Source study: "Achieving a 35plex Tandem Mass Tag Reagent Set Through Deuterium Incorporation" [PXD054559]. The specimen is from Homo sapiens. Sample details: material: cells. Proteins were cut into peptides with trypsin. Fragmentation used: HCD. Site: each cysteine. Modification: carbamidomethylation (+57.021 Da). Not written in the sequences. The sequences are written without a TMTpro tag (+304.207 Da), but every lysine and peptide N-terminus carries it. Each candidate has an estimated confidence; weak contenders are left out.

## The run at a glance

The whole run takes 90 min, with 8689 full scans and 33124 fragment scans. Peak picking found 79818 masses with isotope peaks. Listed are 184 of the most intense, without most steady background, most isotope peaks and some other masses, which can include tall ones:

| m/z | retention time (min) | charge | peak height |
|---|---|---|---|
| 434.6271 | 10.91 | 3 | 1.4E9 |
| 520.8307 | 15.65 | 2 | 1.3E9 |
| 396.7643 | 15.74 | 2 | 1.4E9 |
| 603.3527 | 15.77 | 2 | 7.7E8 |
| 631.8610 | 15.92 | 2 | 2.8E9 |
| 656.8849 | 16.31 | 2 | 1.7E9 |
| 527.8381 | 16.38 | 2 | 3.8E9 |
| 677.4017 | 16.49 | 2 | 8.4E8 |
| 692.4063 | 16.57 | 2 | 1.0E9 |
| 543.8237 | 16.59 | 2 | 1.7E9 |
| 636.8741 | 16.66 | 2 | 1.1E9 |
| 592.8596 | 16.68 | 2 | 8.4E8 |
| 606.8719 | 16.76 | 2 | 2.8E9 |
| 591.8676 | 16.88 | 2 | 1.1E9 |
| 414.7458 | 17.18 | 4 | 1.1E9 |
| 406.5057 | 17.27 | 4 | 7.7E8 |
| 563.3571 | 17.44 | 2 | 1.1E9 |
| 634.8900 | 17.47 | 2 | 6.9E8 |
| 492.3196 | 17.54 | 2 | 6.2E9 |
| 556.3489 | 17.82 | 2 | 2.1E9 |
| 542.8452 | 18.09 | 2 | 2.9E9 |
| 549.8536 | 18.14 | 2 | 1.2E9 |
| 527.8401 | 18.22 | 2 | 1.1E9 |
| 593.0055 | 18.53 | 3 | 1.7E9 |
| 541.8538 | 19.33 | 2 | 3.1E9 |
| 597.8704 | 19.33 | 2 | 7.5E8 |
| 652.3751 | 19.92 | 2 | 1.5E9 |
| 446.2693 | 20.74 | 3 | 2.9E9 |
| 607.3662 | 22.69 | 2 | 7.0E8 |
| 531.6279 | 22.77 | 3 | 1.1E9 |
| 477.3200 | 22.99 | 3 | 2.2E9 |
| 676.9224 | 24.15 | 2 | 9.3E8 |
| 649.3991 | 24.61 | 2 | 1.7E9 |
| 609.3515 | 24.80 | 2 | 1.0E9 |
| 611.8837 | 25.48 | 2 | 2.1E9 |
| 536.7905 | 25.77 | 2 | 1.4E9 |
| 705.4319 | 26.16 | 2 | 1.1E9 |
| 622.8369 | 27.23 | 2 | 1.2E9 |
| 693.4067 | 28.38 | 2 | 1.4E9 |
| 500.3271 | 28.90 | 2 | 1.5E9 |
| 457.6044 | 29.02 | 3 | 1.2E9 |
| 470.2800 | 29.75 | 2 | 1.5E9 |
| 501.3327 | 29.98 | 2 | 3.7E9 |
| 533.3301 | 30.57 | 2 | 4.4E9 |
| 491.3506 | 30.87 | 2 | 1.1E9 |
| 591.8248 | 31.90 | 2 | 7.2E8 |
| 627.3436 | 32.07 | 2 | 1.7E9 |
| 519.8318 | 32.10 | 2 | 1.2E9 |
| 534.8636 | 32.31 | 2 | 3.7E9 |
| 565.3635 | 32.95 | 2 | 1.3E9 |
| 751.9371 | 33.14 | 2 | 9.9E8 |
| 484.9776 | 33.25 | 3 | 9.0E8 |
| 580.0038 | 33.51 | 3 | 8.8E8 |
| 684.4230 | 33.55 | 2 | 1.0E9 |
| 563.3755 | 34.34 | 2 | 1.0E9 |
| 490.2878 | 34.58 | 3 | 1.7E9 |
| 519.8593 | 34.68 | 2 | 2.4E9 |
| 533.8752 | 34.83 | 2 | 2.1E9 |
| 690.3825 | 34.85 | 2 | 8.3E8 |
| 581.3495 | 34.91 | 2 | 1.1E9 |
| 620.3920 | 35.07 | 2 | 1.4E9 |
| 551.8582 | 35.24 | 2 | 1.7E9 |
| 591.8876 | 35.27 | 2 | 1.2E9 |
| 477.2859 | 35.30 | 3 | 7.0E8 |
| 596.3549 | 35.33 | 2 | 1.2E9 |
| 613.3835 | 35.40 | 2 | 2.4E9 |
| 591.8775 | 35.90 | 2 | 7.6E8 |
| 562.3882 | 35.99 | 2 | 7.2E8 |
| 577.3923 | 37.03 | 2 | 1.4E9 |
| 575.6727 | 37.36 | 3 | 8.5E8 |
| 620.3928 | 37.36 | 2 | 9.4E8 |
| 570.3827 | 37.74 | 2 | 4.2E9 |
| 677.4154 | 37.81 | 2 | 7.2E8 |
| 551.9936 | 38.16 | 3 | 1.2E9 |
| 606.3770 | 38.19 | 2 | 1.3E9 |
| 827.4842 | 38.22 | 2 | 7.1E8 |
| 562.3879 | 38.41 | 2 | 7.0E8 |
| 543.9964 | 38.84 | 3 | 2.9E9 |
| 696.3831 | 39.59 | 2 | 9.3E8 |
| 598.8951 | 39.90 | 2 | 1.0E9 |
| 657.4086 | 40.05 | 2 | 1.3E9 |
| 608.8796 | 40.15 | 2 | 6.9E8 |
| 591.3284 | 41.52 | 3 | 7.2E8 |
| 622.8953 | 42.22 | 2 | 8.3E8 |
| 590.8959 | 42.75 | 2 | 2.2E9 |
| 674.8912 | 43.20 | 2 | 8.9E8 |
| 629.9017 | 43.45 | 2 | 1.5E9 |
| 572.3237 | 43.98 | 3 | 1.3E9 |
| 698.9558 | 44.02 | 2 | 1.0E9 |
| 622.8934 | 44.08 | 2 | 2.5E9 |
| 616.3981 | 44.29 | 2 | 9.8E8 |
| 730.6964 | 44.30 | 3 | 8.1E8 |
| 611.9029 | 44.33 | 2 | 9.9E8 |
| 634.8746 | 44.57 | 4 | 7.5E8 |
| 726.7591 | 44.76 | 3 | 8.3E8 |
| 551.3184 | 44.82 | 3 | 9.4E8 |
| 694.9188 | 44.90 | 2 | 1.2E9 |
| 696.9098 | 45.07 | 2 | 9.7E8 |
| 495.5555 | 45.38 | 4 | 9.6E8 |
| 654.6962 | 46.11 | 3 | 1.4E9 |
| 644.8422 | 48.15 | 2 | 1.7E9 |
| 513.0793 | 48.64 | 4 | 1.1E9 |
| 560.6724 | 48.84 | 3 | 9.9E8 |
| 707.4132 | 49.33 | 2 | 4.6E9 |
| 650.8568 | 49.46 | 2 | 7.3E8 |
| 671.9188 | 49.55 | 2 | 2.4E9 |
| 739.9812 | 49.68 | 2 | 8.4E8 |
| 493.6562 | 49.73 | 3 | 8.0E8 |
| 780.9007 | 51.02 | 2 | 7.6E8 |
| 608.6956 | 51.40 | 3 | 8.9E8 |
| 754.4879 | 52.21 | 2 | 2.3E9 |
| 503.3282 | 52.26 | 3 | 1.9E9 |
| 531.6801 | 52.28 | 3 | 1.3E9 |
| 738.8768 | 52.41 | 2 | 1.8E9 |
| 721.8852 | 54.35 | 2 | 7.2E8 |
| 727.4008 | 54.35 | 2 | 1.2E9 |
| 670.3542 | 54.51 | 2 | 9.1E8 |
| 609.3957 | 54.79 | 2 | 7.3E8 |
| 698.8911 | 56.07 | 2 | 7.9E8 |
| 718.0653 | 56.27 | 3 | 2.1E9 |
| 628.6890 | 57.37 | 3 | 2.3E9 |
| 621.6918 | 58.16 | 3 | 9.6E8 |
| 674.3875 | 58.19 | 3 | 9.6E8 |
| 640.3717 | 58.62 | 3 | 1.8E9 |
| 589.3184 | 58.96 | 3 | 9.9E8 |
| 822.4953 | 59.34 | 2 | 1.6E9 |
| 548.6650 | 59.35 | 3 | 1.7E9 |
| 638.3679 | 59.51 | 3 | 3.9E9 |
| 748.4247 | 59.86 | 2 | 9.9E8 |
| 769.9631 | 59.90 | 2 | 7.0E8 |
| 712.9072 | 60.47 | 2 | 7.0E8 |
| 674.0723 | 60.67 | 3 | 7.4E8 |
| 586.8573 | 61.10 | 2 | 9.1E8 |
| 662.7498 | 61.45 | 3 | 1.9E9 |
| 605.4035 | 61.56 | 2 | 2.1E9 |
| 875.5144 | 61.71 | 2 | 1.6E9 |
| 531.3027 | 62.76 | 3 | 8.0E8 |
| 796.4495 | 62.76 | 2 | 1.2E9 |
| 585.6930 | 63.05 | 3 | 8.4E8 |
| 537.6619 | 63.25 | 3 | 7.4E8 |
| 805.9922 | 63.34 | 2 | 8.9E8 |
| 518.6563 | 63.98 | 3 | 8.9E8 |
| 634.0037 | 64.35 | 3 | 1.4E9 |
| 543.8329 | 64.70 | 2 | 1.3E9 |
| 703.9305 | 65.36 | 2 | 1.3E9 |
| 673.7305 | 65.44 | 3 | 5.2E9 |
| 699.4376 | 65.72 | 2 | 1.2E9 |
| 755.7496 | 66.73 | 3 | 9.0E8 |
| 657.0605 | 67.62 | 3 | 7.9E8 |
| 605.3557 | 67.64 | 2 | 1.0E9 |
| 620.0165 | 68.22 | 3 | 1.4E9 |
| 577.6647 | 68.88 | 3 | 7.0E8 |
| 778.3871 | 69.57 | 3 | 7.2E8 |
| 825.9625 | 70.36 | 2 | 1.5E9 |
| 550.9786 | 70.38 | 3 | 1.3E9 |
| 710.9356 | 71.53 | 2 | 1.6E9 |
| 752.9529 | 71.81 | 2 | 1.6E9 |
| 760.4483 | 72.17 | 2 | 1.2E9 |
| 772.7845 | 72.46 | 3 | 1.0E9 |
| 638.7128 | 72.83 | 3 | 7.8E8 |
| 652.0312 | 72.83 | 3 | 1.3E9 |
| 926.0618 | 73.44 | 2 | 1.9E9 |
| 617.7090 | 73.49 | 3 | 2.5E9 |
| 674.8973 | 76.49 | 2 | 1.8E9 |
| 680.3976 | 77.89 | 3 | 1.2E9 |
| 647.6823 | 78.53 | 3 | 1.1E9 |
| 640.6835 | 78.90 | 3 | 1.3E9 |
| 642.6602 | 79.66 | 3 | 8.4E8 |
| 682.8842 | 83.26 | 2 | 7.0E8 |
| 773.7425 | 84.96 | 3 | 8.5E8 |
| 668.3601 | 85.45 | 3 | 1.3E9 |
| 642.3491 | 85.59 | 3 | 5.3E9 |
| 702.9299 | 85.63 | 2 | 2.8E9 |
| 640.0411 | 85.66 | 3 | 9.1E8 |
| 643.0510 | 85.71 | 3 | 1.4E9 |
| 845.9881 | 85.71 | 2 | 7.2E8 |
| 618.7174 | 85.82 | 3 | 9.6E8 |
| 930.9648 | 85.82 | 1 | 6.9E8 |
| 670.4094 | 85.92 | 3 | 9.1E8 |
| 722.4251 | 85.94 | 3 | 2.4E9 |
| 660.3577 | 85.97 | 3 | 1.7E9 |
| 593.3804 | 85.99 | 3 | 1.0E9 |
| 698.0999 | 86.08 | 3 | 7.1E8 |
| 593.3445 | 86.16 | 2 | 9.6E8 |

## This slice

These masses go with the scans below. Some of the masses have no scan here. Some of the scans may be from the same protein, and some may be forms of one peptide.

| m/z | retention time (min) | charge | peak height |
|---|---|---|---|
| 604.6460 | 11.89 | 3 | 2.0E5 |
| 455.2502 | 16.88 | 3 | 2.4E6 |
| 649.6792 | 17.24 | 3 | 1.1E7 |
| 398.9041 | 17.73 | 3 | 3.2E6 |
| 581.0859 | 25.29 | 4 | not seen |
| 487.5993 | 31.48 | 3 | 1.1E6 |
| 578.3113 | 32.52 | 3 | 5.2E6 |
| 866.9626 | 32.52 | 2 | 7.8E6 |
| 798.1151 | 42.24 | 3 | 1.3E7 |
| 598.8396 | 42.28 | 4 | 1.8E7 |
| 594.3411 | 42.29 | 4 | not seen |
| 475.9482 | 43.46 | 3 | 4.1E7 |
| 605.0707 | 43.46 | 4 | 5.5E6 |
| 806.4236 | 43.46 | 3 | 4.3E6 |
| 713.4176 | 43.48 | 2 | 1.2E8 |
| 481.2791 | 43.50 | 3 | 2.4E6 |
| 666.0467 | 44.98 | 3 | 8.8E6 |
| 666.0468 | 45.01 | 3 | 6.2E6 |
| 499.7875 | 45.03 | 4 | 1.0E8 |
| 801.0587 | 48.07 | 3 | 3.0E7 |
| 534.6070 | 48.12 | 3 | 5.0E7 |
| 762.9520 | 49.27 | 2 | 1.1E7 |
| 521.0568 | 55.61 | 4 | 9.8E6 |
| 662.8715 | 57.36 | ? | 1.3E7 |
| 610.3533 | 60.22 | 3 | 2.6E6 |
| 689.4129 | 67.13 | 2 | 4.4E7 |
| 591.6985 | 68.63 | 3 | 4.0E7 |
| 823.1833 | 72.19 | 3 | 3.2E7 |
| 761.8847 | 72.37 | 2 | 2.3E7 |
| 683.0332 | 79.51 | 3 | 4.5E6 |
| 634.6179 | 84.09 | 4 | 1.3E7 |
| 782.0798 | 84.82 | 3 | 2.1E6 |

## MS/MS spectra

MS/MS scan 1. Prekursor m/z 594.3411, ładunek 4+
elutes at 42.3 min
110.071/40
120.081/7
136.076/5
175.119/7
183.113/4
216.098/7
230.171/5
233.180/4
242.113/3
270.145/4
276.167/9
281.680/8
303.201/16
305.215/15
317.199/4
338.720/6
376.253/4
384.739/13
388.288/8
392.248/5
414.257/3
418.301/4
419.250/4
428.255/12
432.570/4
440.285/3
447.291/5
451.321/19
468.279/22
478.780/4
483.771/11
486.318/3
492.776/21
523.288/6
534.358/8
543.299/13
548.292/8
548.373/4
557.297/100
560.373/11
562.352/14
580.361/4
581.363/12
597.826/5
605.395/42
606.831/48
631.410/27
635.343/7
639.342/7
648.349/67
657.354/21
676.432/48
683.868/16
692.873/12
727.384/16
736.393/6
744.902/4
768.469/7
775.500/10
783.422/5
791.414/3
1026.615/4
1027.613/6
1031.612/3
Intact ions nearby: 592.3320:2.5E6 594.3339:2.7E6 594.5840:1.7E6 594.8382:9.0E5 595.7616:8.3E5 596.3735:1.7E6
Assignments: [(451.321, "y1 +K"), (534.358, "y2 +T(-h2o)"), (605.395, "y3 +A"), (303.201, "y3^2"), (676.432, "y4 +A"), (338.720, "y4^2"), (775.500, "y5 +V"), (376.253, "b1 +A"), (447.291, "b2 +A"), (560.373, "b3 +L"), (631.410, "b4 +A"), (768.469, "b5 +H"), (384.739, "b5^2"), (428.255, "b6^2 +S"), (492.776, "b7^2 +E"), (557.297, "b8^2 +E"), (606.831, "b9^2 +V"), (657.354, "b10^2 +T"), (692.873, "b11^2 +A"), (736.393, "b12^2 +S"), (419.250, "b6-H2O^2"), (483.771, "b7-H2O^2"), (548.292, "b8-H2O^2"), (597.826, "b9-H2O^2"), (648.349, "b10-H2O^2"), (683.868, "b11-H2O^2"), (727.384, "b12-H2O^2"), (791.414, "b13-H2O^2"), (216.098, "int. SQ"), (110.071, "imm. H"), (305.215, "intact tag")]
Best match: AALAHSEEVTASQVAAT(-h2o)K [highly likely, 90%]
Source protein: Plectin (PLEC, Q15149)

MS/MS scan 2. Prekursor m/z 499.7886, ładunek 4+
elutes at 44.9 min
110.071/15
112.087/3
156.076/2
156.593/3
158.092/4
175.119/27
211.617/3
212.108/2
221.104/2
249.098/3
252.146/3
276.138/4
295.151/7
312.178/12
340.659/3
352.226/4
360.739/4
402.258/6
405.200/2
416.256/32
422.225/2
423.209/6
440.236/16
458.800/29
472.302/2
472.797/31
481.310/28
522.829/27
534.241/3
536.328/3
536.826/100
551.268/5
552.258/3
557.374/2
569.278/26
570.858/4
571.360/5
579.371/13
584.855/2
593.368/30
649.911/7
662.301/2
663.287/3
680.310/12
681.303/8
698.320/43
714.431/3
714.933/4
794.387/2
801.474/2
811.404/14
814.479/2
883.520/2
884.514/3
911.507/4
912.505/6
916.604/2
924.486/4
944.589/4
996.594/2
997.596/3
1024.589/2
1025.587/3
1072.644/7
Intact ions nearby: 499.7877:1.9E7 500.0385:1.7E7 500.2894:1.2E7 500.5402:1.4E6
Assignments: [(175.119, "y1 +R"), (312.178, "y2 +H"), (156.593, "y2^2"), (440.236, "y3 +Q"), (569.278, "y4 +E"), (698.320, "y5 +E"), (811.404, "y6 +L"), (924.486, "y7 +L"), (352.226, "b3^2 +LRE"), (416.256, "b4^2 +Q"), (944.589, "b5 +L"), (472.797, "b5^2"), (1072.644, "b6 +Q"), (536.826, "b6^2"), (593.368, "b7^2 +L"), (649.911, "b8^2 +L"), (714.431, "b9^2 +E"), (911.507, "b12^2 +EQH"), (158.092, "y1-NH3"), (295.151, "y2-NH3"), (422.225, "y3-H2O"), (423.209, "y3-NH3"), (212.108, "y3-NH3^2"), (551.268, "y4-H2O"), (552.258, "y4-NH3"), (276.138, "y4-H2O^2"), (680.310, "y5-H2O"), (681.303, "y5-NH3"), (340.659, "y5-H2O^2"), (794.387, "y6-NH3"), (557.374, "b2-NH3"), (814.479, "b4-NH3"), (584.855, "b7-NH3^2"), (110.071, "imm. H"), (112.087, "imm. R-NH3"), (714.933, "b9^2 isotope")]
Best match: LREQLQLLEEQHR [almost certain, 99%]
Source protein: Plectin (PLEC, Q15149)

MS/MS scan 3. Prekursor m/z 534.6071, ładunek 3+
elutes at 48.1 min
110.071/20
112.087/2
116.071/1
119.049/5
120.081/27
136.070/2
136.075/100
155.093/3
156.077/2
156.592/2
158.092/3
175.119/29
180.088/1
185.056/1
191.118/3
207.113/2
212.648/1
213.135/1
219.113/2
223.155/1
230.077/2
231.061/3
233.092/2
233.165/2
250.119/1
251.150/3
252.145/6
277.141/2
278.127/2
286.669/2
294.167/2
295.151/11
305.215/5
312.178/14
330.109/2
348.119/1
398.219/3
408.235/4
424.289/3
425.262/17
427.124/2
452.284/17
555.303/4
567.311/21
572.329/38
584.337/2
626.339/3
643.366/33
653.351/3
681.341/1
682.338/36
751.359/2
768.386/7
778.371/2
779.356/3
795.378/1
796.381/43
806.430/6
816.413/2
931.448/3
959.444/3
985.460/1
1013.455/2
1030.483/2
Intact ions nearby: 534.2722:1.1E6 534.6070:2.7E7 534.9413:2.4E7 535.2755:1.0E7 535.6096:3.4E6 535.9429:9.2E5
Assignments: [(175.119, "y1 +R"), (312.178, "y2 +H"), (156.592, "y2^2"), (425.262, "y3 +L"), (213.135, "y3^2"), (572.329, "y4 +F"), (286.669, "y4^2"), (643.366, "y5 +A"), (806.430, "y6 +Y"), (452.284, "b1 +F"), (567.311, "b2 +D"), (682.338, "b3 +D"), (796.381, "b4 +N"), (959.444, "b5 +Y"), (1030.483, "b6 +A"), (158.092, "y1-NH3"), (294.167, "y2-H2O"), (295.151, "y2-NH3"), (408.235, "y3-NH3"), (555.303, "y4-NH3"), (626.339, "y5-NH3"), (778.371, "b4-H2O"), (779.356, "b4-NH3"), (1013.455, "b6-NH3"), (424.289, "a1"), (768.386, "a4"), (931.448, "a5"), (191.118, "int. AF-CO"), (219.113, "int. AF"), (223.155, "int. LH-CO"), (230.077, "int. DN"), (231.061, "int. DD"), (251.150, "int. LH"), (398.219, "int. FLH"), (110.071, "imm. H"), (112.087, "imm. R-NH3"), (120.081, "imm. F"), (136.075, "imm. Y"), (305.215, "intact tag")]
Best match: FDDNYAFLHR [almost certain, 99%]
Source protein: DNA dC->dU-editing enzyme APOBEC-3F (APOBEC3F, Q8IUX4)

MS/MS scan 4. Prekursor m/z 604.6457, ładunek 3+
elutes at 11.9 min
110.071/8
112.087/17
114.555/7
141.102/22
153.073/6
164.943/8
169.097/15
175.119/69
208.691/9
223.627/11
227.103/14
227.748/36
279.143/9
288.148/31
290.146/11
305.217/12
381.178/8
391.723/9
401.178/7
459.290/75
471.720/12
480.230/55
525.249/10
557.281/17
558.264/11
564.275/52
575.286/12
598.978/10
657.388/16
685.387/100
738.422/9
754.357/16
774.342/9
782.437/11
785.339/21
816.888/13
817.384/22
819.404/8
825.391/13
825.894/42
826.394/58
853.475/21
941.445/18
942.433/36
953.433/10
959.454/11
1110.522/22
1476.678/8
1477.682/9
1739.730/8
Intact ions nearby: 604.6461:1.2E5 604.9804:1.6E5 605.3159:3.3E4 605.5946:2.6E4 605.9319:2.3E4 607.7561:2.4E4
Assignments: [(175.119, "y1 +R"), (290.146, "y2 +D"), (223.627, "y3^2 +R"), (575.286, "y4 +E"), (288.148, "y4^2"), (959.454, "y8"), (480.230, "y8^2"), (564.275, "y10^2 +PA"), (459.290, "b2 +PG"), (685.387, "b4 +PE"), (782.437, "b5 +P"), (853.475, "b6 +A"), (819.404, "b13^2"), (557.281, "y4-H2O"), (558.264, "y4-NH3"), (279.143, "y4-H2O^2"), (774.342, "y6-NH3"), (941.445, "y8-H2O"), (942.433, "y8-NH3"), (471.720, "y8-NH3^2"), (1110.522, "y10-NH3"), (657.388, "a4"), (141.102, "int. PA-CO"), (169.097, "int. PA"), (227.103, "int. PE"), (381.178, "int. GPEP"), (401.178, "int. DER"), (112.087, "imm. R-NH3"), (305.217, "intact tag")]
Best match: PGPEPAPATDERDR [almost certain, 99%]
Source protein: Plectin (PLEC, Q15149)

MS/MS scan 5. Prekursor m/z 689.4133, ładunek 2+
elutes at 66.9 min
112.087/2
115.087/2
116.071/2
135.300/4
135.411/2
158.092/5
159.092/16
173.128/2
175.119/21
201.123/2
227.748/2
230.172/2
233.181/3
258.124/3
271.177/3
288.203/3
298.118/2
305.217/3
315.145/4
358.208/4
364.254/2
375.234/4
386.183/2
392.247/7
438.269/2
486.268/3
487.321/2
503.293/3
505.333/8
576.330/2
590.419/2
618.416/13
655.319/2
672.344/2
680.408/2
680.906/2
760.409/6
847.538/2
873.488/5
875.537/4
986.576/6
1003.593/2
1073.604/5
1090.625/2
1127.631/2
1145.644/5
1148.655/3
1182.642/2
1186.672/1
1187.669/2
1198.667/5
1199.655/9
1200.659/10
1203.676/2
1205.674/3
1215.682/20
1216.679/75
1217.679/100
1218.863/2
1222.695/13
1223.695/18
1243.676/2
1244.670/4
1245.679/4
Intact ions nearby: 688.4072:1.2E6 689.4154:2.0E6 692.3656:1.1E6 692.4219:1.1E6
Assignments: [(175.119, "y1 +R"), (288.203, "y2 +L"), (375.234, "y3 +S"), (503.293, "y4 +Q"), (760.409, "y6 +AW"), (873.488, "y7 +L"), (986.576, "y8 +L"), (392.247, "b1 +S"), (505.333, "b2 +L"), (618.416, "b3 +L"), (875.537, "b5 +AW"), (1003.593, "b6 +Q"), (1090.625, "b7 +S"), (158.092, "y1-NH3"), (271.177, "y2-NH3"), (358.208, "y3-NH3"), (486.268, "y4-NH3"), (672.344, "y5-NH3"), (487.321, "b2-H2O"), (1073.604, "b7-NH3"), (1186.672, "b8-NH3"), (364.254, "a1"), (590.419, "a3"), (847.538, "a5"), (680.408, "parent-H2O^2"), (680.906, "parent-NH3^2"), (386.183, "int. AWQ"), (112.087, "imm. R-NH3"), (159.092, "imm. W"), (305.217, "intact tag"), (1187.669, "b8-NH3 isotope")]
Best match: SLLAWQSLR [almost certain, 99%]
Source protein: Plectin (PLEC, Q15149)

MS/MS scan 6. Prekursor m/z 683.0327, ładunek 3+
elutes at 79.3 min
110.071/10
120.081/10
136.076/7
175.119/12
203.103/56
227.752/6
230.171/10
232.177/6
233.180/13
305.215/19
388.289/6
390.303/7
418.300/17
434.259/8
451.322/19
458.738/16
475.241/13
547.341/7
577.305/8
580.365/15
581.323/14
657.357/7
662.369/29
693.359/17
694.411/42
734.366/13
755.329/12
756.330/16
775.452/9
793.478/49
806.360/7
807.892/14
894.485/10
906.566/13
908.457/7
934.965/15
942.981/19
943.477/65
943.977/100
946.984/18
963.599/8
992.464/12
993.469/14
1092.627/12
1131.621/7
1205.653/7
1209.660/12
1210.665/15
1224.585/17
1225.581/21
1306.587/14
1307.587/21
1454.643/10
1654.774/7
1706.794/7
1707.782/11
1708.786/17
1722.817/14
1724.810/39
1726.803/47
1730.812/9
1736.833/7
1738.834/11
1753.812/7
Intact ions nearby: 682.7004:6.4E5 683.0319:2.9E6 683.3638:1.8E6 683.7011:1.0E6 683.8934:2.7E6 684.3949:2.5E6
Assignments: [(451.322, "y1 +K"), (580.365, "y2 +E"), (458.738, "y5^2 +AQD(na)"), (693.359, "y9^2"), (418.300, "b1 +L"), (547.341, "b2 +E"), (662.369, "b3 +D"), (775.452, "b4 +L"), (1131.621, "b7 +LQD"), (390.303, "a1"), (305.215, "intact tag")]
Best match: LEDLLQDAQDEK and a sodium ion in place of a proton (+21.982 Da), position not fixed by the fragments [about even, 40%]
Source protein: Plectin (PLEC, Q15149), if the peptide is right

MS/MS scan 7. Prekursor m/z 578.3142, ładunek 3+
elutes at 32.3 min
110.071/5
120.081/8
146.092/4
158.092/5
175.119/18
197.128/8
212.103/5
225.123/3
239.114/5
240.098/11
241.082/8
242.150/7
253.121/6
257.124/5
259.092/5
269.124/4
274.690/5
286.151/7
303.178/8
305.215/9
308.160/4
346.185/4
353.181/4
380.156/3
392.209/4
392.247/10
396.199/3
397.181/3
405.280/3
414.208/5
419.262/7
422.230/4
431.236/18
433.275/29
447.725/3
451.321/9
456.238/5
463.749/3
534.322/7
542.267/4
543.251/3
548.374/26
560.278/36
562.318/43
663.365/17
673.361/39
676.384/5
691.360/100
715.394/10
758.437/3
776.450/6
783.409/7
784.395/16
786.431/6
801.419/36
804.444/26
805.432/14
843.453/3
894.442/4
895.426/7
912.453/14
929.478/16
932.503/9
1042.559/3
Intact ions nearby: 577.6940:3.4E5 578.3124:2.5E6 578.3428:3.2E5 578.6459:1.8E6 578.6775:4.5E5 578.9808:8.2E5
Assignments: [(175.119, "y1 +R"), (303.178, "y2 +Q"), (431.236, "y3 +Q"), (560.278, "y4 +E"), (673.361, "y5 +L"), (801.419, "y6 +Q"), (929.478, "y7 +Q"), (1042.559, "y8 +L"), (433.275, "b1 +Q"), (562.318, "b2 +E"), (691.360, "b3 +E"), (804.444, "b4 +L"), (932.503, "b5 +Q"), (158.092, "y1-NH3"), (286.151, "y2-NH3"), (414.208, "y3-NH3"), (542.267, "y4-H2O"), (543.251, "y4-NH3"), (783.409, "y6-H2O"), (784.395, "y6-NH3"), (392.209, "y6-H2O^2"), (912.453, "y7-NH3"), (456.238, "y7-H2O^2"), (786.431, "b4-H2O"), (405.280, "a1"), (534.322, "a2"), (663.365, "a3"), (776.450, "a4"), (241.082, "int. EE-H2O"), (242.150, "int. LQ"), (257.124, "int. QQ"), (259.092, "int. EE"), (305.215, "intact tag")]
Best match: QEELQQLEQQR [highly likely, 90%]
Source protein: Plectin (PLEC, Q15149)

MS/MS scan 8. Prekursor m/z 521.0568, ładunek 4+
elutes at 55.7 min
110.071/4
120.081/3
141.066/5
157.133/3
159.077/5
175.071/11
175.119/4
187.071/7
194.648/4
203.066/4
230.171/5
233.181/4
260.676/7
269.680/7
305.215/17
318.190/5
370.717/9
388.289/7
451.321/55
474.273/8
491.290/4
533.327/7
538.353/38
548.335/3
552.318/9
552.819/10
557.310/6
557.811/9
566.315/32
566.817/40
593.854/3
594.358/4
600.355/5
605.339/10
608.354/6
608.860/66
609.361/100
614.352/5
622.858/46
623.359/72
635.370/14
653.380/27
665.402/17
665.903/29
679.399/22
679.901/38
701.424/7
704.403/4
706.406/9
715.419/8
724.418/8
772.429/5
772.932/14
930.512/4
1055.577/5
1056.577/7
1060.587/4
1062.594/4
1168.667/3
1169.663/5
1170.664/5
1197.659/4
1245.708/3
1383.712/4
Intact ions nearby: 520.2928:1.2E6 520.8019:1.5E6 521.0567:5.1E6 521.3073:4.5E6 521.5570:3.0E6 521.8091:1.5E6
Assignments: [(451.321, "y1 +K"), (538.353, "y2 +S"), (269.680, "y2^2"), (653.380, "y3 +D"), (724.418, "y4 +A"), (491.290, "b1 +W"), (605.339, "b2 +N"), (704.403, "b3 +V"), (474.273, "b5^2 +SR"), (566.315, "b7^2 +PS"), (622.858, "b8^2 +L"), (679.399, "b9^2 +L"), (772.429, "b11^2 +AD"), (260.676, "y2-H2O^2"), (635.370, "y3-H2O"), (318.190, "y3-H2O^2"), (706.406, "y4-H2O"), (930.512, "b5-NH3"), (557.310, "b7-H2O^2"), (305.215, "intact tag"), (566.817, "b7^2 isotope")]
Best match: WNVSRPSLLADSK [almost certain, 99%]
Source protein: Pre-mRNA-processing-splicing factor 8 (PRPF8, Q6P2Q9)

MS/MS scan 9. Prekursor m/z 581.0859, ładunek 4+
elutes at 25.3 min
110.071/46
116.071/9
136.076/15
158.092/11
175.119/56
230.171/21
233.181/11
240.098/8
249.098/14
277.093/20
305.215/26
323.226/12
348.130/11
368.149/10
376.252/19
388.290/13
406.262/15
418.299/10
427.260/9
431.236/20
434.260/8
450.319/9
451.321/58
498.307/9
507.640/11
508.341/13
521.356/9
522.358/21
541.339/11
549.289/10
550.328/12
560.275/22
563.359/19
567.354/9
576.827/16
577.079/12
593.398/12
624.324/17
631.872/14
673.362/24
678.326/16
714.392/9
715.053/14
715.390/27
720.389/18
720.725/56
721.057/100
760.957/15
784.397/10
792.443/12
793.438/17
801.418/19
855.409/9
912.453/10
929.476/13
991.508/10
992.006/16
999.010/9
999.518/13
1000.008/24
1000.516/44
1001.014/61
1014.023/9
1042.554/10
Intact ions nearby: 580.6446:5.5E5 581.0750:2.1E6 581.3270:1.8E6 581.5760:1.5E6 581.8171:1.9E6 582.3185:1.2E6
Compared with scan 7, the neutral mass is about 588.39 Da heavier. Recurring here: scan 7's y1, y3, y4, y5, y6, y7 and y8.
Assignments: [(175.119, "y1 +R"), (431.236, "y3 +QQ"), (560.275, "y4 +E"), (673.362, "y5 +L"), (801.418, "y6 +Q"), (929.476, "y7 +Q"), (1042.554, "y8 +L"), (427.260, "b5^3"), (760.957, "b7^2 +LQ"), (507.640, "b7^3"), (550.328, "b8^3 +Q"), (158.092, "y1-NH3"), (784.397, "y6-NH3"), (912.453, "y7-NH3"), (567.354, "b4-NH3^2"), (631.872, "b5-NH3^2"), (576.827, "parent-NH3^4"), (305.215, "intact tag"), (577.079, "parent-NH3^4 isotope")]
Best match: RKQEELQQLEQQR [almost certain, 99%]
Source protein: Plectin (PLEC, Q15149)

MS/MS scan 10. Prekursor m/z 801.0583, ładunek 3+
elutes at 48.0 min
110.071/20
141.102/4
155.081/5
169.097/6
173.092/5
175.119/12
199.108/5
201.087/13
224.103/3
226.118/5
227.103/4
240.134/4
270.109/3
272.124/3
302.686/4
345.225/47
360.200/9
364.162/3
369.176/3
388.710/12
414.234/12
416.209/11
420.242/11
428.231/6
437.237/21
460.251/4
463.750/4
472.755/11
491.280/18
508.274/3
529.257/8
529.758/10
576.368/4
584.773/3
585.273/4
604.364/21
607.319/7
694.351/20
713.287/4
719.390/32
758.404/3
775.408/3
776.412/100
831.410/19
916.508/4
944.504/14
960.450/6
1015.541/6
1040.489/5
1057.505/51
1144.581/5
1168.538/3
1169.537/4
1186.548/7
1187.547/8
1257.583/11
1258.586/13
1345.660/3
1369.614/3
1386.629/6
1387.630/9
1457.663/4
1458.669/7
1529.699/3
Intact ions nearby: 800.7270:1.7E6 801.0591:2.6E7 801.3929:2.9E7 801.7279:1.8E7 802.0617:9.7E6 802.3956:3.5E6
Assignments: [(175.119, "y1 +R"), (345.225, "y3 +GL"), (460.251, "y4 +D"), (607.319, "y5 +F"), (694.351, "y6 +S"), (831.410, "y7 +H"), (416.209, "y7^2"), (960.450, "y8 +E"), (1057.505, "y9 +P"), (529.257, "y9^2"), (1186.548, "y10 +E"), (1257.583, "y11 +A"), (1386.629, "y12 +E"), (1457.663, "y13 +A"), (420.242, "b1 +D"), (491.280, "b2 +A"), (604.364, "b3 +L"), (719.390, "b4 +D"), (776.412, "b5 +G"), (944.504, "b7 +PA"), (1015.541, "b8 +A"), (1144.581, "b9 +E"), (1040.489, "y9-NH3"), (1168.538, "y10-H2O"), (584.773, "y10-H2O^2"), (1369.614, "y12-NH3"), (758.404, "b5-H2O"), (576.368, "a3"), (916.508, "a7"), (141.102, "int. PA-CO"), (155.081, "int. GP"), (169.097, "int. PA"), (173.092, "int. AE-CO"), (199.108, "int. EP-CO"), (201.087, "int. AE"), (226.118, "int. GPA"), (227.103, "int. EP"), (240.134, "int. PAA"), (270.109, "int. DGP"), (272.124, "int. AAE"), (364.162, "int. PEH"), (369.176, "int. PAAE"), (713.287, "int. PEHSFD"), (110.071, "imm. H"), (529.758, "y9^2 isotope"), (585.273, "y10-H2O^2 isotope"), (1169.537, "y10-H2O isotope"), (1187.547, "y10 isotope"), (1258.586, "y11 isotope"), (1387.630, "y12 isotope"), (1458.669, "y13 isotope")]
Best match: DALDGPAAEAEPEHSFDGLR [almost certain, 99%]
Source protein: Plectin (PLEC, Q15149)

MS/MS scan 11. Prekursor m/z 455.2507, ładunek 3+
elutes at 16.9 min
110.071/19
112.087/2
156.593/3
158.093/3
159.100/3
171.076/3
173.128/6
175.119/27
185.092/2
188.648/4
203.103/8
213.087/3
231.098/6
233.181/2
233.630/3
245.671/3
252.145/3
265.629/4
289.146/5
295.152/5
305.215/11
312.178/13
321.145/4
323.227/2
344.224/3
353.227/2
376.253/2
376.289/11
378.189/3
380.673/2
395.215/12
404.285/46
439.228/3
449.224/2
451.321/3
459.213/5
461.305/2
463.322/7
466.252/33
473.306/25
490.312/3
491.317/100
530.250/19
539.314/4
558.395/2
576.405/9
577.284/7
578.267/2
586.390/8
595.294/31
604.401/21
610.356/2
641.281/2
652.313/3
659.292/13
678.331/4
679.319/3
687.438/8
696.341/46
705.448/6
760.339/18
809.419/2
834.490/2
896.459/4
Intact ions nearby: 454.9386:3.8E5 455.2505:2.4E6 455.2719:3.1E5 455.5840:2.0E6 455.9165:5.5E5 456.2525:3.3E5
Assignments: [(175.119, "y1 +R"), (312.178, "y2 +H"), (156.593, "y2^2"), (459.213, "y3 +M(ox)"), (530.250, "y4 +A"), (265.629, "y4^2"), (659.292, "y5 +E"), (760.339, "y6 +T"), (380.673, "y6^2"), (404.285, "b1 +V"), (491.317, "b2 +S"), (604.401, "b3 +I"), (705.448, "b4 +T"), (834.490, "b5 +E"), (158.093, "y1-NH3"), (295.152, "y2-NH3"), (395.215, "y3-CH4SO"), (466.252, "y4-CH4SO"), (233.630, "y4-CH4SO^2"), (595.294, "y5-CH4SO"), (641.281, "y5-H2O"), (321.145, "y5-H2O^2"), (696.341, "y6-CH4SO"), (896.459, "y8-CH4SO"), (473.306, "b2-H2O"), (586.390, "b3-H2O"), (687.438, "b4-H2O"), (376.289, "a1"), (463.322, "a2"), (576.405, "a3"), (203.103, "int. TE-CO"), (213.087, "int. TE-H2O"), (231.098, "int. TE"), (110.071, "imm. H"), (112.087, "imm. R-NH3"), (305.215, "intact tag")]
Best match: VSITEAM(ox)HR [almost certain, 99%]
Source protein: Plectin (PLEC, Q15149)

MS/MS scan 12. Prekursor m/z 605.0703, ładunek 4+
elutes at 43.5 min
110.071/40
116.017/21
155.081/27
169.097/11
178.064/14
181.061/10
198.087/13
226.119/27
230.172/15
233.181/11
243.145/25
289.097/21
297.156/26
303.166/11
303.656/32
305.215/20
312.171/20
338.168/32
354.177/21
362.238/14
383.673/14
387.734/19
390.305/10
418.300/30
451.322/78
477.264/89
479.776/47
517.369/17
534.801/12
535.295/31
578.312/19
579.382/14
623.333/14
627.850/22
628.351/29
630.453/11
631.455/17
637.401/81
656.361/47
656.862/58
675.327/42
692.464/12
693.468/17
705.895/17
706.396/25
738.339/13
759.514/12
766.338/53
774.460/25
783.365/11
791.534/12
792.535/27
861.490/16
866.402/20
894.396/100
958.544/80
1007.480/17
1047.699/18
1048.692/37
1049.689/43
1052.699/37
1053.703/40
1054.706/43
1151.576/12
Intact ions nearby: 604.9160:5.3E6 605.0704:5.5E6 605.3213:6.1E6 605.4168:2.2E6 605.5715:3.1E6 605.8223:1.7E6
Assignments: [(451.322, "y1 +K"), (637.401, "y2 +W"), (774.460, "y3 +H"), (387.734, "y3^2"), (861.490, "y4 +S"), (958.544, "y5 +P"), (479.776, "y5^2"), (627.850, "y8^2 +PAQ"), (656.361, "y9^2 +G"), (705.895, "y10^2 +V"), (362.238, "b1 +G"), (477.264, "b2 +D"), (766.338, "b4 +EC"), (894.396, "b5 +Q"), (1007.480, "b6 +L"), (534.801, "y6-H2O^2"), (535.295, "y6-NH3^2"), (578.312, "a3"), (738.339, "a4"), (866.402, "a5"), (155.081, "int. GP"), (169.097, "int. PA"), (226.119, "int. QP"), (289.097, "int. CQ"), (297.156, "int. PAQ"), (354.177, "int. GPAQ"), (110.071, "imm. H"), (305.215, "intact tag"), (628.351, "y8^2 isotope"), (656.862, "y9^2 isotope"), (706.396, "y10^2 isotope")]
Best match: GDECQLVGPAQPSHWK [almost certain, 99%]
Source protein: Plectin (PLEC, Q15149)

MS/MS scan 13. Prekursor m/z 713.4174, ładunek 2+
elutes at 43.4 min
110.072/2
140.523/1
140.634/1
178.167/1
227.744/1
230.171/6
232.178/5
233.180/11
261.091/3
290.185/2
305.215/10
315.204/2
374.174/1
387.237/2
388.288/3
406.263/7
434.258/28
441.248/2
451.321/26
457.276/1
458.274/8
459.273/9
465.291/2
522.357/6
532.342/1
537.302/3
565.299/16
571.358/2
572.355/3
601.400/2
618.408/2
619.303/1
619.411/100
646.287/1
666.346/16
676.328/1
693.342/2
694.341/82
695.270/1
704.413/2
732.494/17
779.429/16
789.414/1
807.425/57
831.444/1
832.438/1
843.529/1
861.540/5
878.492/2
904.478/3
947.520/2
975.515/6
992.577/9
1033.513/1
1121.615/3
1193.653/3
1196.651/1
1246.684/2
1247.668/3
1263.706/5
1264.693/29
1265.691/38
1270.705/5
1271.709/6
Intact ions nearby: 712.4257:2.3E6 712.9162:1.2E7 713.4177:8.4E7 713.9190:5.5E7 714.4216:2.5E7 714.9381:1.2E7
Assignments: [(451.321, "y1 +K"), (522.357, "y2 +A"), (619.411, "y3 +P"), (732.494, "y4 +L"), (861.540, "y5 +E"), (992.577, "y6 +M"), (434.258, "b1 +E"), (565.299, "b2 +M"), (694.341, "b3 +E"), (807.425, "b4 +L"), (904.478, "b5 +P"), (975.515, "b6 +A"), (601.400, "y3-H2O"), (843.529, "y5-H2O"), (676.328, "b3-H2O"), (789.414, "b4-H2O"), (406.263, "a1"), (537.302, "a2"), (666.346, "a3"), (779.429, "a4"), (947.520, "a6"), (704.413, "parent-H2O^2"), (261.091, "int. ME"), (374.174, "int. MEL"), (305.215, "intact tag")]
Best match: EMELPAK [almost certain, 99%]
Source protein: Plectin (PLEC, Q15149)

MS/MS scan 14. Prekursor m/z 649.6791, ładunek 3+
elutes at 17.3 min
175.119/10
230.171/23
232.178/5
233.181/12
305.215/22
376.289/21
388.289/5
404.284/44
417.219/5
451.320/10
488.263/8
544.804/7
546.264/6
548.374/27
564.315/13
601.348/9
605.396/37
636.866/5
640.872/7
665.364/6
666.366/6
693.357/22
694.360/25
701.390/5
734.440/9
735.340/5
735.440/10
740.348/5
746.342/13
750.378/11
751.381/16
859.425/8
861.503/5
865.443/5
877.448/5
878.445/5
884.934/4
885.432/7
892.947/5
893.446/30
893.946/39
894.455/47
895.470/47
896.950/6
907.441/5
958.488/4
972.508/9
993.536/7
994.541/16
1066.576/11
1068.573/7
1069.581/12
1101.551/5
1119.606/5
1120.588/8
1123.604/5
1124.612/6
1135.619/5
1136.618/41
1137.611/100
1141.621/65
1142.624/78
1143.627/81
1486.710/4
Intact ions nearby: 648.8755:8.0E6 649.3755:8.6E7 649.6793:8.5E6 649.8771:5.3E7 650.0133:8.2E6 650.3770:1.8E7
Assignments: [(175.119, "y1 +R"), (417.219, "y3 +NQ"), (546.264, "y4 +E"), (746.342, "y6 +AE"), (859.425, "y7 +L"), (972.508, "y8 +L"), (1101.551, "y9 +E"), (1486.710, "y12 +QQE"), (488.263, "b5^2"), (544.804, "b6^2 +L"), (601.348, "b7^2 +L"), (636.866, "b8^2 +A"), (701.390, "b9^2 +E"), (735.340, "y12-NH3^2"), (958.488, "b5-NH3"), (878.445, "b12-NH3^2"), (305.215, "intact tag")]
Best match: RQQEELLAEENQR [highly likely, 90%]
Source protein: Plectin (PLEC, Q15149)

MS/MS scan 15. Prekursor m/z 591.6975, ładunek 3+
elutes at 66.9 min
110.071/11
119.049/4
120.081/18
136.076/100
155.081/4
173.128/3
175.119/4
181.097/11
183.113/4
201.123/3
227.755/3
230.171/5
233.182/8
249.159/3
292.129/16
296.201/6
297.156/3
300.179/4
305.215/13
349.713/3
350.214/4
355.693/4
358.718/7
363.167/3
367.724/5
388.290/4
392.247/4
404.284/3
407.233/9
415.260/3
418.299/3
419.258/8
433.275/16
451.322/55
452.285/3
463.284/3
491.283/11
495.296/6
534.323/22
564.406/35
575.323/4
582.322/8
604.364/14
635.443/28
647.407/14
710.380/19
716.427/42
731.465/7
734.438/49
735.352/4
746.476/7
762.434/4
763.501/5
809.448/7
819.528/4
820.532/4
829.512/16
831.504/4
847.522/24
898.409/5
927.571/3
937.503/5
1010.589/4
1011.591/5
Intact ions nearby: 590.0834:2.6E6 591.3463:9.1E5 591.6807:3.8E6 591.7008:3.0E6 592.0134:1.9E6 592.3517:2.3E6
Assignments: [(451.322, "y1 +K"), (564.406, "y2 +L"), (635.443, "y3 +A"), (763.501, "y4 +Q"), (433.275, "b1 +Q"), (534.323, "b2 +T"), (647.407, "b3 +L"), (734.438, "b4 +S"), (847.522, "b5 +I"), (1010.589, "b6 +Y"), (746.476, "y4-NH3"), (716.427, "b4-H2O"), (829.512, "b5-H2O"), (819.528, "a5"), (173.128, "int. LS-CO"), (183.113, "int. LS-H2O"), (201.123, "int. LS"), (292.129, "int. YQ"), (363.167, "int. YQA"), (136.076, "imm. Y"), (305.215, "intact tag"), (1011.591, "b6 isotope")]
Best match: QTLSIYQALK [almost certain, 99%]
Source protein: Plectin (PLEC, Q15149)

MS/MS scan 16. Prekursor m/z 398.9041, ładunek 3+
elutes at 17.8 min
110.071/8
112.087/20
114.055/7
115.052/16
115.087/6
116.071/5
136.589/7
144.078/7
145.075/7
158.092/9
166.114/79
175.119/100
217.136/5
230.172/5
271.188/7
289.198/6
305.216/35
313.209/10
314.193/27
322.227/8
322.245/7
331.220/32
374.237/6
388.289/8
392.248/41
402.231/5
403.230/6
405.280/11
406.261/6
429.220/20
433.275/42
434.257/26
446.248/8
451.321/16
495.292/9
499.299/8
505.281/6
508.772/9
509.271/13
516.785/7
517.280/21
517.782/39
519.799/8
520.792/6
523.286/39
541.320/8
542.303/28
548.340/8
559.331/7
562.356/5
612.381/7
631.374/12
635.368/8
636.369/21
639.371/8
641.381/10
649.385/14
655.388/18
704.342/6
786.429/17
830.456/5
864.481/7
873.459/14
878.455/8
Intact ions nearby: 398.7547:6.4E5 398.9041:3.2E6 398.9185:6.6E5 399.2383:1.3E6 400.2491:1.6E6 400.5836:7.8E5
Assignments: [(175.119, "y1 +R"), (331.220, "y2 +R"), (166.114, "y2^2"), (446.248, "y3 +D"), (559.331, "y4 +I"), (402.231, "y6^2 +MI"), (392.248, "b1 +S"), (523.286, "b2 +M"), (636.369, "b3 +I"), (864.481, "b5 +ID"), (158.092, "y1-NH3"), (313.209, "y2-H2O"), (314.193, "y2-NH3"), (429.220, "y3-NH3"), (541.320, "y4-H2O"), (542.303, "y4-NH3"), (655.388, "y5-NH3"), (786.429, "y6-NH3"), (505.281, "b2-H2O"), (495.292, "a2"), (112.087, "imm. R-NH3"), (305.216, "intact tag")]
Best match: SMIIDRR [almost certain, 99%]
Source protein: Plectin (PLEC, Q15149)

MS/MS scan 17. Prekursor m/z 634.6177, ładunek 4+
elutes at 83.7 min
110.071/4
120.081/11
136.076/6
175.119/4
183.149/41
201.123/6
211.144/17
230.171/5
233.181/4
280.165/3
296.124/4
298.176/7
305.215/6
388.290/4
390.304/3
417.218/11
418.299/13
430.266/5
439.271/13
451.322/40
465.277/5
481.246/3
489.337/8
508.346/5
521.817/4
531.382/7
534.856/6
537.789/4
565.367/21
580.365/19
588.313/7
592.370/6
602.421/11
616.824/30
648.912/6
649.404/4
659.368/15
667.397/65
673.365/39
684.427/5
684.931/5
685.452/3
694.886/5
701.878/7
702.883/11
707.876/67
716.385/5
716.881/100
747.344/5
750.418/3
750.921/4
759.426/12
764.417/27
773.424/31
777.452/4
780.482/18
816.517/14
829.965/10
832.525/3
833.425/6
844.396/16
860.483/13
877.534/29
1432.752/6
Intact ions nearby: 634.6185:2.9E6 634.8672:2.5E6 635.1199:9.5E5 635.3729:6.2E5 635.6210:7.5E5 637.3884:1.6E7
Assignments: [(451.322, "y1 +K"), (580.365, "y2 +E"), (667.397, "y3 +S"), (780.482, "y4 +L"), (877.534, "y5 +P"), (439.271, "y5^2"), (833.425, "b4"), (417.218, "b4^2"), (481.246, "b5^2 +Q"), (537.789, "b6^2 +L"), (588.313, "b7^2 +T"), (616.824, "b8^2 +G"), (673.365, "b9^2 +L"), (1432.752, "b10 +S"), (716.881, "b10^2"), (773.424, "b11^2 +L"), (829.965, "b12^2 +L"), (430.266, "y5-H2O^2"), (707.876, "b10-H2O^2"), (764.417, "b11-H2O^2"), (183.149, "int. LP-CO"), (201.123, "int. LS"), (211.144, "int. LP"), (280.165, "int. PLS-H2O"), (298.176, "int. PLS"), (305.215, "intact tag")]
Best match: CRPDQLTGLSLLPLSEK [almost certain, 99%]
Source protein: Plectin (PLEC, Q15149)

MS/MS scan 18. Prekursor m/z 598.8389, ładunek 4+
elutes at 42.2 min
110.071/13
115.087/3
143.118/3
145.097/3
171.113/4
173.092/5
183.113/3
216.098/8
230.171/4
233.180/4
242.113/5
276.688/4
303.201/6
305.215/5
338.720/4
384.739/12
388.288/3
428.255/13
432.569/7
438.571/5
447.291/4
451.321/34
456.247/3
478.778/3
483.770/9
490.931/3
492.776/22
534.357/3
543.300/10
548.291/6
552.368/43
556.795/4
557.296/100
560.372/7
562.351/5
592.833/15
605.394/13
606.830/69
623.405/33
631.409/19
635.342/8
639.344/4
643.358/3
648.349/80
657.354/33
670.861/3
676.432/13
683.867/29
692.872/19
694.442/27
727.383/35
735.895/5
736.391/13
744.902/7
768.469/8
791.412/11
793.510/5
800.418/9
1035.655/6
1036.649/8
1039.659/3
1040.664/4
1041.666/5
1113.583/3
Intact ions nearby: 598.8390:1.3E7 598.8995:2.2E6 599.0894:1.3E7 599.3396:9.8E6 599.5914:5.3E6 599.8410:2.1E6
Against scan 1, this peptide measures about 17.99 Da heavier. Shared peaks include that scan's b6^2, b7^2, b8^2, b9^2, b10^2, b11^2, b12^2 and y1.
Assignments: [(451.321, "y1 +K"), (552.368, "y2 +T"), (276.688, "y2^2"), (623.405, "y3 +A"), (694.442, "y4 +A"), (793.510, "y5 +V"), (447.291, "b2 +AA"), (560.372, "b3 +L"), (631.409, "b4 +A"), (768.469, "b5 +H"), (384.739, "b5^2"), (428.255, "b6^2 +S"), (492.776, "b7^2 +E"), (1113.583, "b8 +E"), (557.296, "b8^2"), (606.830, "b9^2 +V"), (657.354, "b10^2 +T"), (692.872, "b11^2 +A"), (736.391, "b12^2 +S"), (800.418, "b13^2 +Q"), (534.357, "y2-H2O"), (605.394, "y3-H2O"), (303.201, "y3-H2O^2"), (676.432, "y4-H2O"), (338.720, "y4-H2O^2"), (483.770, "b7-H2O^2"), (548.291, "b8-H2O^2"), (648.349, "b10-H2O^2"), (683.867, "b11-H2O^2"), (727.383, "b12-H2O^2"), (791.412, "b13-H2O^2"), (143.118, "int. VA-CO"), (145.097, "int. TA-CO"), (171.113, "int. VA"), (173.092, "int. TA"), (216.098, "int. SQ"), (110.071, "imm. H"), (305.215, "intact tag")]
Best match: AALAHSEEVTASQVAATK [almost certain, 99%]
Source protein: Plectin (PLEC, Q15149)

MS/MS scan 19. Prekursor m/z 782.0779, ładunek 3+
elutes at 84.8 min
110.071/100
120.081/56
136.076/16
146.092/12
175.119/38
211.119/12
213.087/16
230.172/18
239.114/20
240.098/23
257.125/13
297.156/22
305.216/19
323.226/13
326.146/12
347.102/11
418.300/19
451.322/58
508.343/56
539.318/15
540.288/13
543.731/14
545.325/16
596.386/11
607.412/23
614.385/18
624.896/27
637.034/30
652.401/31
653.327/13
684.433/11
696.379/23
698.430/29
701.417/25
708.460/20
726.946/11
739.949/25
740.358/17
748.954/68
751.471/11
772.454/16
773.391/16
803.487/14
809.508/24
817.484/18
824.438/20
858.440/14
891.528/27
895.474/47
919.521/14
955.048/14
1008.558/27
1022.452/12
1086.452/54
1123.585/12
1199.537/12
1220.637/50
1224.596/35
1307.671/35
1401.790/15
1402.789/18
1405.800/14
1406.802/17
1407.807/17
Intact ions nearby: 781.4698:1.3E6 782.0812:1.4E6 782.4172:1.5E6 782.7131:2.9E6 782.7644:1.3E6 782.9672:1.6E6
Assignments: [(451.322, "y1 +K"), (614.385, "y2 +Y"), (701.417, "y3 +S"), (772.454, "y4 +A"), (919.521, "y5 +F"), (653.327, "b3 +M(ox)NS"), (740.358, "b4 +S"), (1086.452, "b7 +CAD"), (1199.537, "b8 +I"), (1022.452, "b7-CH4SO"), (120.081, "imm. F"), (136.076, "imm. Y"), (305.216, "intact tag")]
Best match: M(ox)NSSCADILLFASYK [almost certain, 99%]
Source protein: Pre-mRNA-processing-splicing factor 8 (PRPF8, Q6P2Q9)

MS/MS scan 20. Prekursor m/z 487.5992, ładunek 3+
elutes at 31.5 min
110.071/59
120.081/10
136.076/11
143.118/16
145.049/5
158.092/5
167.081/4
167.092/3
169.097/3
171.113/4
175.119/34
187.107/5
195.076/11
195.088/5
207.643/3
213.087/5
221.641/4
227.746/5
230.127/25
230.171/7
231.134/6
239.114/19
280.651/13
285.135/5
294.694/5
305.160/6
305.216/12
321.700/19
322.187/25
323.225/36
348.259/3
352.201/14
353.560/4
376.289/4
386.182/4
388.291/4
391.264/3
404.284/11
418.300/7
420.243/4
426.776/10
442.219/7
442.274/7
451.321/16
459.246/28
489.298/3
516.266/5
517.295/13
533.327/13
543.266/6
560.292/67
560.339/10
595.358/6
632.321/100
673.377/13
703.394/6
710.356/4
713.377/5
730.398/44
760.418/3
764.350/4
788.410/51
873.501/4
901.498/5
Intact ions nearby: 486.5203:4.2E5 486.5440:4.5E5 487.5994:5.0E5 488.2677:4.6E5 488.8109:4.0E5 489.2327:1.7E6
Assignments: [(175.119, "y1 +R"), (322.187, "y2 +F"), (459.246, "y3 +H"), (230.127, "y3^2"), (560.292, "y4 +T"), (280.651, "y4^2"), (673.377, "y5 +I"), (730.398, "y6 +G"), (517.295, "b2 +Q(-nh3)T"), (632.321, "b3 +D"), (788.410, "b5 +VG"), (901.498, "b6 +I"), (158.092, "y1-NH3"), (305.160, "y2-NH3"), (442.219, "y3-NH3"), (543.266, "y4-NH3"), (713.377, "b4-H2O"), (489.298, "a2"), (760.418, "a5"), (873.501, "a6"), (143.118, "int. GI-CO"), (171.113, "int. GI"), (239.114, "int. TH"), (285.135, "int. HF"), (386.182, "int. THF"), (110.071, "imm. H"), (120.081, "imm. F"), (305.216, "intact tag")]
Best match: Q(-nh3)TDVGITHFR [more likely than not, 75%]
Source protein: Pre-mRNA-processing-splicing factor 8 (PRPF8, Q6P2Q9), if the peptide is right

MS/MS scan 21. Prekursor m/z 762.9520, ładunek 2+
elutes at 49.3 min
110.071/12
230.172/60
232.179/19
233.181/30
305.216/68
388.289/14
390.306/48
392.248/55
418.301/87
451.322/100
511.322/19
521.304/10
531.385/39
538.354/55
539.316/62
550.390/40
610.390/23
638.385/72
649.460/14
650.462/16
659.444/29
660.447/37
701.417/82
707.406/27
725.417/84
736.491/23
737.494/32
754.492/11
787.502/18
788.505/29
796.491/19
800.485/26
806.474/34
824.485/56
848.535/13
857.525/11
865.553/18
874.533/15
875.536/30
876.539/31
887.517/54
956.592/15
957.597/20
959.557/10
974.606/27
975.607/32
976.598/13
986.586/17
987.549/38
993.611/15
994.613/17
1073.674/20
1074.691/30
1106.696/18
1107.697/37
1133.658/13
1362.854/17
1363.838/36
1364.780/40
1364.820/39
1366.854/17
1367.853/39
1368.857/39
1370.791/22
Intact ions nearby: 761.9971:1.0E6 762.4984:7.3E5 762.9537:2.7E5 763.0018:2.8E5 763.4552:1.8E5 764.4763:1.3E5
Assignments: [(451.322, "y1 +K"), (538.354, "y2 +S"), (701.417, "y3 +Y"), (800.485, "y4 +V"), (887.517, "y5 +S"), (986.586, "y6 +V"), (1133.658, "y7 +F"), (392.248, "b1 +S"), (539.316, "b2 +F"), (638.385, "b3 +V"), (725.417, "b4 +S"), (824.485, "b5 +V"), (987.549, "b6 +Y"), (521.304, "b2-H2O"), (707.406, "b4-H2O"), (806.474, "b5-H2O"), (511.322, "a2"), (610.390, "a3"), (796.491, "a5"), (959.557, "a6"), (305.216, "intact tag")]
Best match: SFVSVYSK [almost certain, 99%]
Source protein: Pre-mRNA-processing-splicing factor 8 (PRPF8, Q6P2Q9)

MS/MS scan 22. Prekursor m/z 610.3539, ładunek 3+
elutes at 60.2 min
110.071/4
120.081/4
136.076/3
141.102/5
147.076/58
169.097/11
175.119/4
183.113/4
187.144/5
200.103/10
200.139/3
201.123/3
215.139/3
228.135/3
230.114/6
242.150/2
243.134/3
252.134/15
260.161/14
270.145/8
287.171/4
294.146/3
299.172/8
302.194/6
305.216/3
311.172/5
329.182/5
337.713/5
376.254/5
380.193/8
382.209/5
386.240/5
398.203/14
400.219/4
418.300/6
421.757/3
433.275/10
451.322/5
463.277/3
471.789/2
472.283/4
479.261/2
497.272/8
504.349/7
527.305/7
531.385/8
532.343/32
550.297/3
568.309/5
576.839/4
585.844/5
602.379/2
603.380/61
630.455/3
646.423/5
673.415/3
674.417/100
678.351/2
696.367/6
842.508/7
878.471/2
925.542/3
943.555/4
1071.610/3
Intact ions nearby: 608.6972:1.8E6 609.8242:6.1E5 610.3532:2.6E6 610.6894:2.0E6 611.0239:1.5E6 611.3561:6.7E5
Assignments: [(147.076, "y1 +Q"), (260.161, "y2 +L"), (376.254, "b1 +A"), (433.275, "b2 +G"), (532.343, "b3 +V"), (603.380, "b4 +A"), (674.417, "b5 +A"), (842.508, "b7 +PA"), (943.555, "b8 +T"), (1071.610, "b9 +Q"), (242.150, "y2-H2O"), (243.134, "y2-NH3"), (925.542, "b8-H2O"), (504.349, "a3"), (646.423, "a5"), (141.102, "int. AP-CO"), (169.097, "int. AP"), (183.113, "int. VT-H2O"), (187.144, "int. TL-CO"), (200.103, "int. AQ"), (200.139, "int. QV-CO"), (201.123, "int. VT"), (215.139, "int. TL"), (228.135, "int. QV"), (230.114, "int. TQ"), (252.134, "int. PAT-H2O"), (270.145, "int. PAT"), (299.172, "int. QVA"), (311.172, "int. AAPA"), (329.182, "int. TQV"), (398.203, "int. PATQ"), (400.219, "int. ATQV"), (497.272, "int. PATQV"), (568.309, "int. PATQVA"), (305.216, "intact tag")]
Best match: AGVAAPATQVAQVTLQ [almost certain, 99%]
Source protein: Plectin (PLEC, Q15149)

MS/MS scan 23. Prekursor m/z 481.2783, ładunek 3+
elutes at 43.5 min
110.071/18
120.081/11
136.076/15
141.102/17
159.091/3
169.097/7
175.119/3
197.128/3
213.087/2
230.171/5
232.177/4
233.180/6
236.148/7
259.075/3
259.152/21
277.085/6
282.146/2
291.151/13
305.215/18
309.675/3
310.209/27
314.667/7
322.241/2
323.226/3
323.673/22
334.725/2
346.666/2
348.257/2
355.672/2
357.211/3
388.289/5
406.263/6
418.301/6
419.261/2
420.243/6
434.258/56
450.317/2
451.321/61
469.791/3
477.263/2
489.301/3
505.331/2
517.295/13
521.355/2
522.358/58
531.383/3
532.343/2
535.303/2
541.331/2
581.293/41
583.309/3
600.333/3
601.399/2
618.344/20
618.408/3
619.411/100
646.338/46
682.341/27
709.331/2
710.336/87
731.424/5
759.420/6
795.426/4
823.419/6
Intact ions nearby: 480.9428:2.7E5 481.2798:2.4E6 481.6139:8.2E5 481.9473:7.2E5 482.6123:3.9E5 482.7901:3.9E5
Compared with scan 13, the neutral mass is about 15.99 Da heavier. Recurring here: scan 13's b1, y1, y2 and y3. Moved by the same mass: scan 13's b2 to 581.293, b3 to 710.336, b4 to 823.419.
Assignments: [(451.321, "y1 +K"), (522.358, "y2 +A"), (619.411, "y3 +P"), (310.209, "y3^2"), (434.258, "b1 +E"), (581.293, "b2 +M(ox)"), (710.336, "b3 +E"), (823.419, "b4 +L"), (505.331, "y2-NH3"), (601.399, "y3-H2O"), (517.295, "b2-CH4SO"), (646.338, "b3-CH4SO"), (759.420, "b4-CH4SO"), (406.263, "a1"), (682.341, "a3"), (795.426, "a4"), (141.102, "int. PA-CO"), (169.097, "int. PA"), (259.075, "int. M(ox)E-H2O"), (277.085, "int. M(ox)E"), (305.215, "intact tag")]
Best match: EM(ox)ELPAK [almost certain, 99%]
Source protein: Plectin (PLEC, Q15149)

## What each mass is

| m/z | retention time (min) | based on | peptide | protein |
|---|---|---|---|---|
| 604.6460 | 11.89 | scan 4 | PGPEPAPATDERDR | PLEC |
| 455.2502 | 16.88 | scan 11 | VSITEAM(ox)HR | PLEC |
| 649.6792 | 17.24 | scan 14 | RQQEELLAEENQR | PLEC |
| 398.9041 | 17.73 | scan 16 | SMIIDRR | PLEC |
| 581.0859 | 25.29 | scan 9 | RKQEELQQLEQQR | PLEC |
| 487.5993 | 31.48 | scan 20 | Q(-nh3)TDVGITHFR (uncertain) | PRPF8, if the peptide is right |
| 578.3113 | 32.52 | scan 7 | QEELQQLEQQR | PLEC |
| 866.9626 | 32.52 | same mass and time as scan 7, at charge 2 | QEELQQLEQQR | PLEC |
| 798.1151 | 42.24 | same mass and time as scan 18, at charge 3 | AALAHSEEVTASQVAATK | PLEC |
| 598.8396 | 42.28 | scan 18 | AALAHSEEVTASQVAATK | PLEC |
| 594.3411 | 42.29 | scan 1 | AALAHSEEVTASQVAAT(-h2o)K | PLEC |
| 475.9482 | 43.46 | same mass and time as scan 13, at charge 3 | EMELPAK | PLEC |
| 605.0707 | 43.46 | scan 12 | GDECQLVGPAQPSHWK | PLEC |
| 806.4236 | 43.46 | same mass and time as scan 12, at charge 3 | GDECQLVGPAQPSHWK | PLEC |
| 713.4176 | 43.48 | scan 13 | EMELPAK | PLEC |
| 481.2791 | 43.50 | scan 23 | EM(ox)ELPAK | PLEC |
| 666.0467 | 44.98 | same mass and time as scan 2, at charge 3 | LREQLQLLEEQHR | PLEC |
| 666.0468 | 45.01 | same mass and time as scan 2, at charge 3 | LREQLQLLEEQHR | PLEC |
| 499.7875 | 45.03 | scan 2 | LREQLQLLEEQHR | PLEC |
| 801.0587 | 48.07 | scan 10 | DALDGPAAEAEPEHSFDGLR | PLEC |
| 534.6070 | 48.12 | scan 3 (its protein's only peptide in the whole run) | FDDNYAFLHR | APOBEC3F (rests on one peptide) |
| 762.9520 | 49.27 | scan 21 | SFVSVYSK | PRPF8 |
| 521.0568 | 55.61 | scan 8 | WNVSRPSLLADSK | PRPF8 |
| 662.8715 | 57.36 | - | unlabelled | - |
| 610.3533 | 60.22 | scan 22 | AGVAAPATQVAQVTLQ | PLEC |
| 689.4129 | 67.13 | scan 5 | SLLAWQSLR | PLEC |
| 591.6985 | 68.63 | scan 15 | QTLSIYQALK | PLEC |
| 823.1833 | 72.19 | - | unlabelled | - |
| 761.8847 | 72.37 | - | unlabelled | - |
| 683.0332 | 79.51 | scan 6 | LEDLLQDAQDEK, carrying a sodium ion in place of a proton (+21.982 Da) at an undetermined site (only a guess) | PLEC, if the peptide is right |
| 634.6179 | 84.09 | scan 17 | CRPDQLTGLSLLPLSEK | PLEC |
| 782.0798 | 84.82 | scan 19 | M(ox)NSSCADILLFASYK | PRPF8 |

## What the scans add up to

- Scans 1, 2, 4, 5, 7, 9, 10, 11, 12, 13, 14, 15, 16, 17, 18, 22 and 23: 15 peptides of Plectin (PLEC, Q15149). These scans cover residues 166-179, 463-469, 631-646, 962-977, 1029-1037, 2705-2761, 2768-2787, 3336-3352, 3839-3848, 4329-4335 and 4429-4437 of its 4684 residues. Scan 6 may belong here too.
- Scans 8, 19 and 21: 3 peptides of Pre-mRNA-processing-splicing factor 8 (PRPF8, Q6P2Q9). These scans cover residues 1173-1180 and 1622-1649 of its 2335 residues. Scan 20 may belong here too.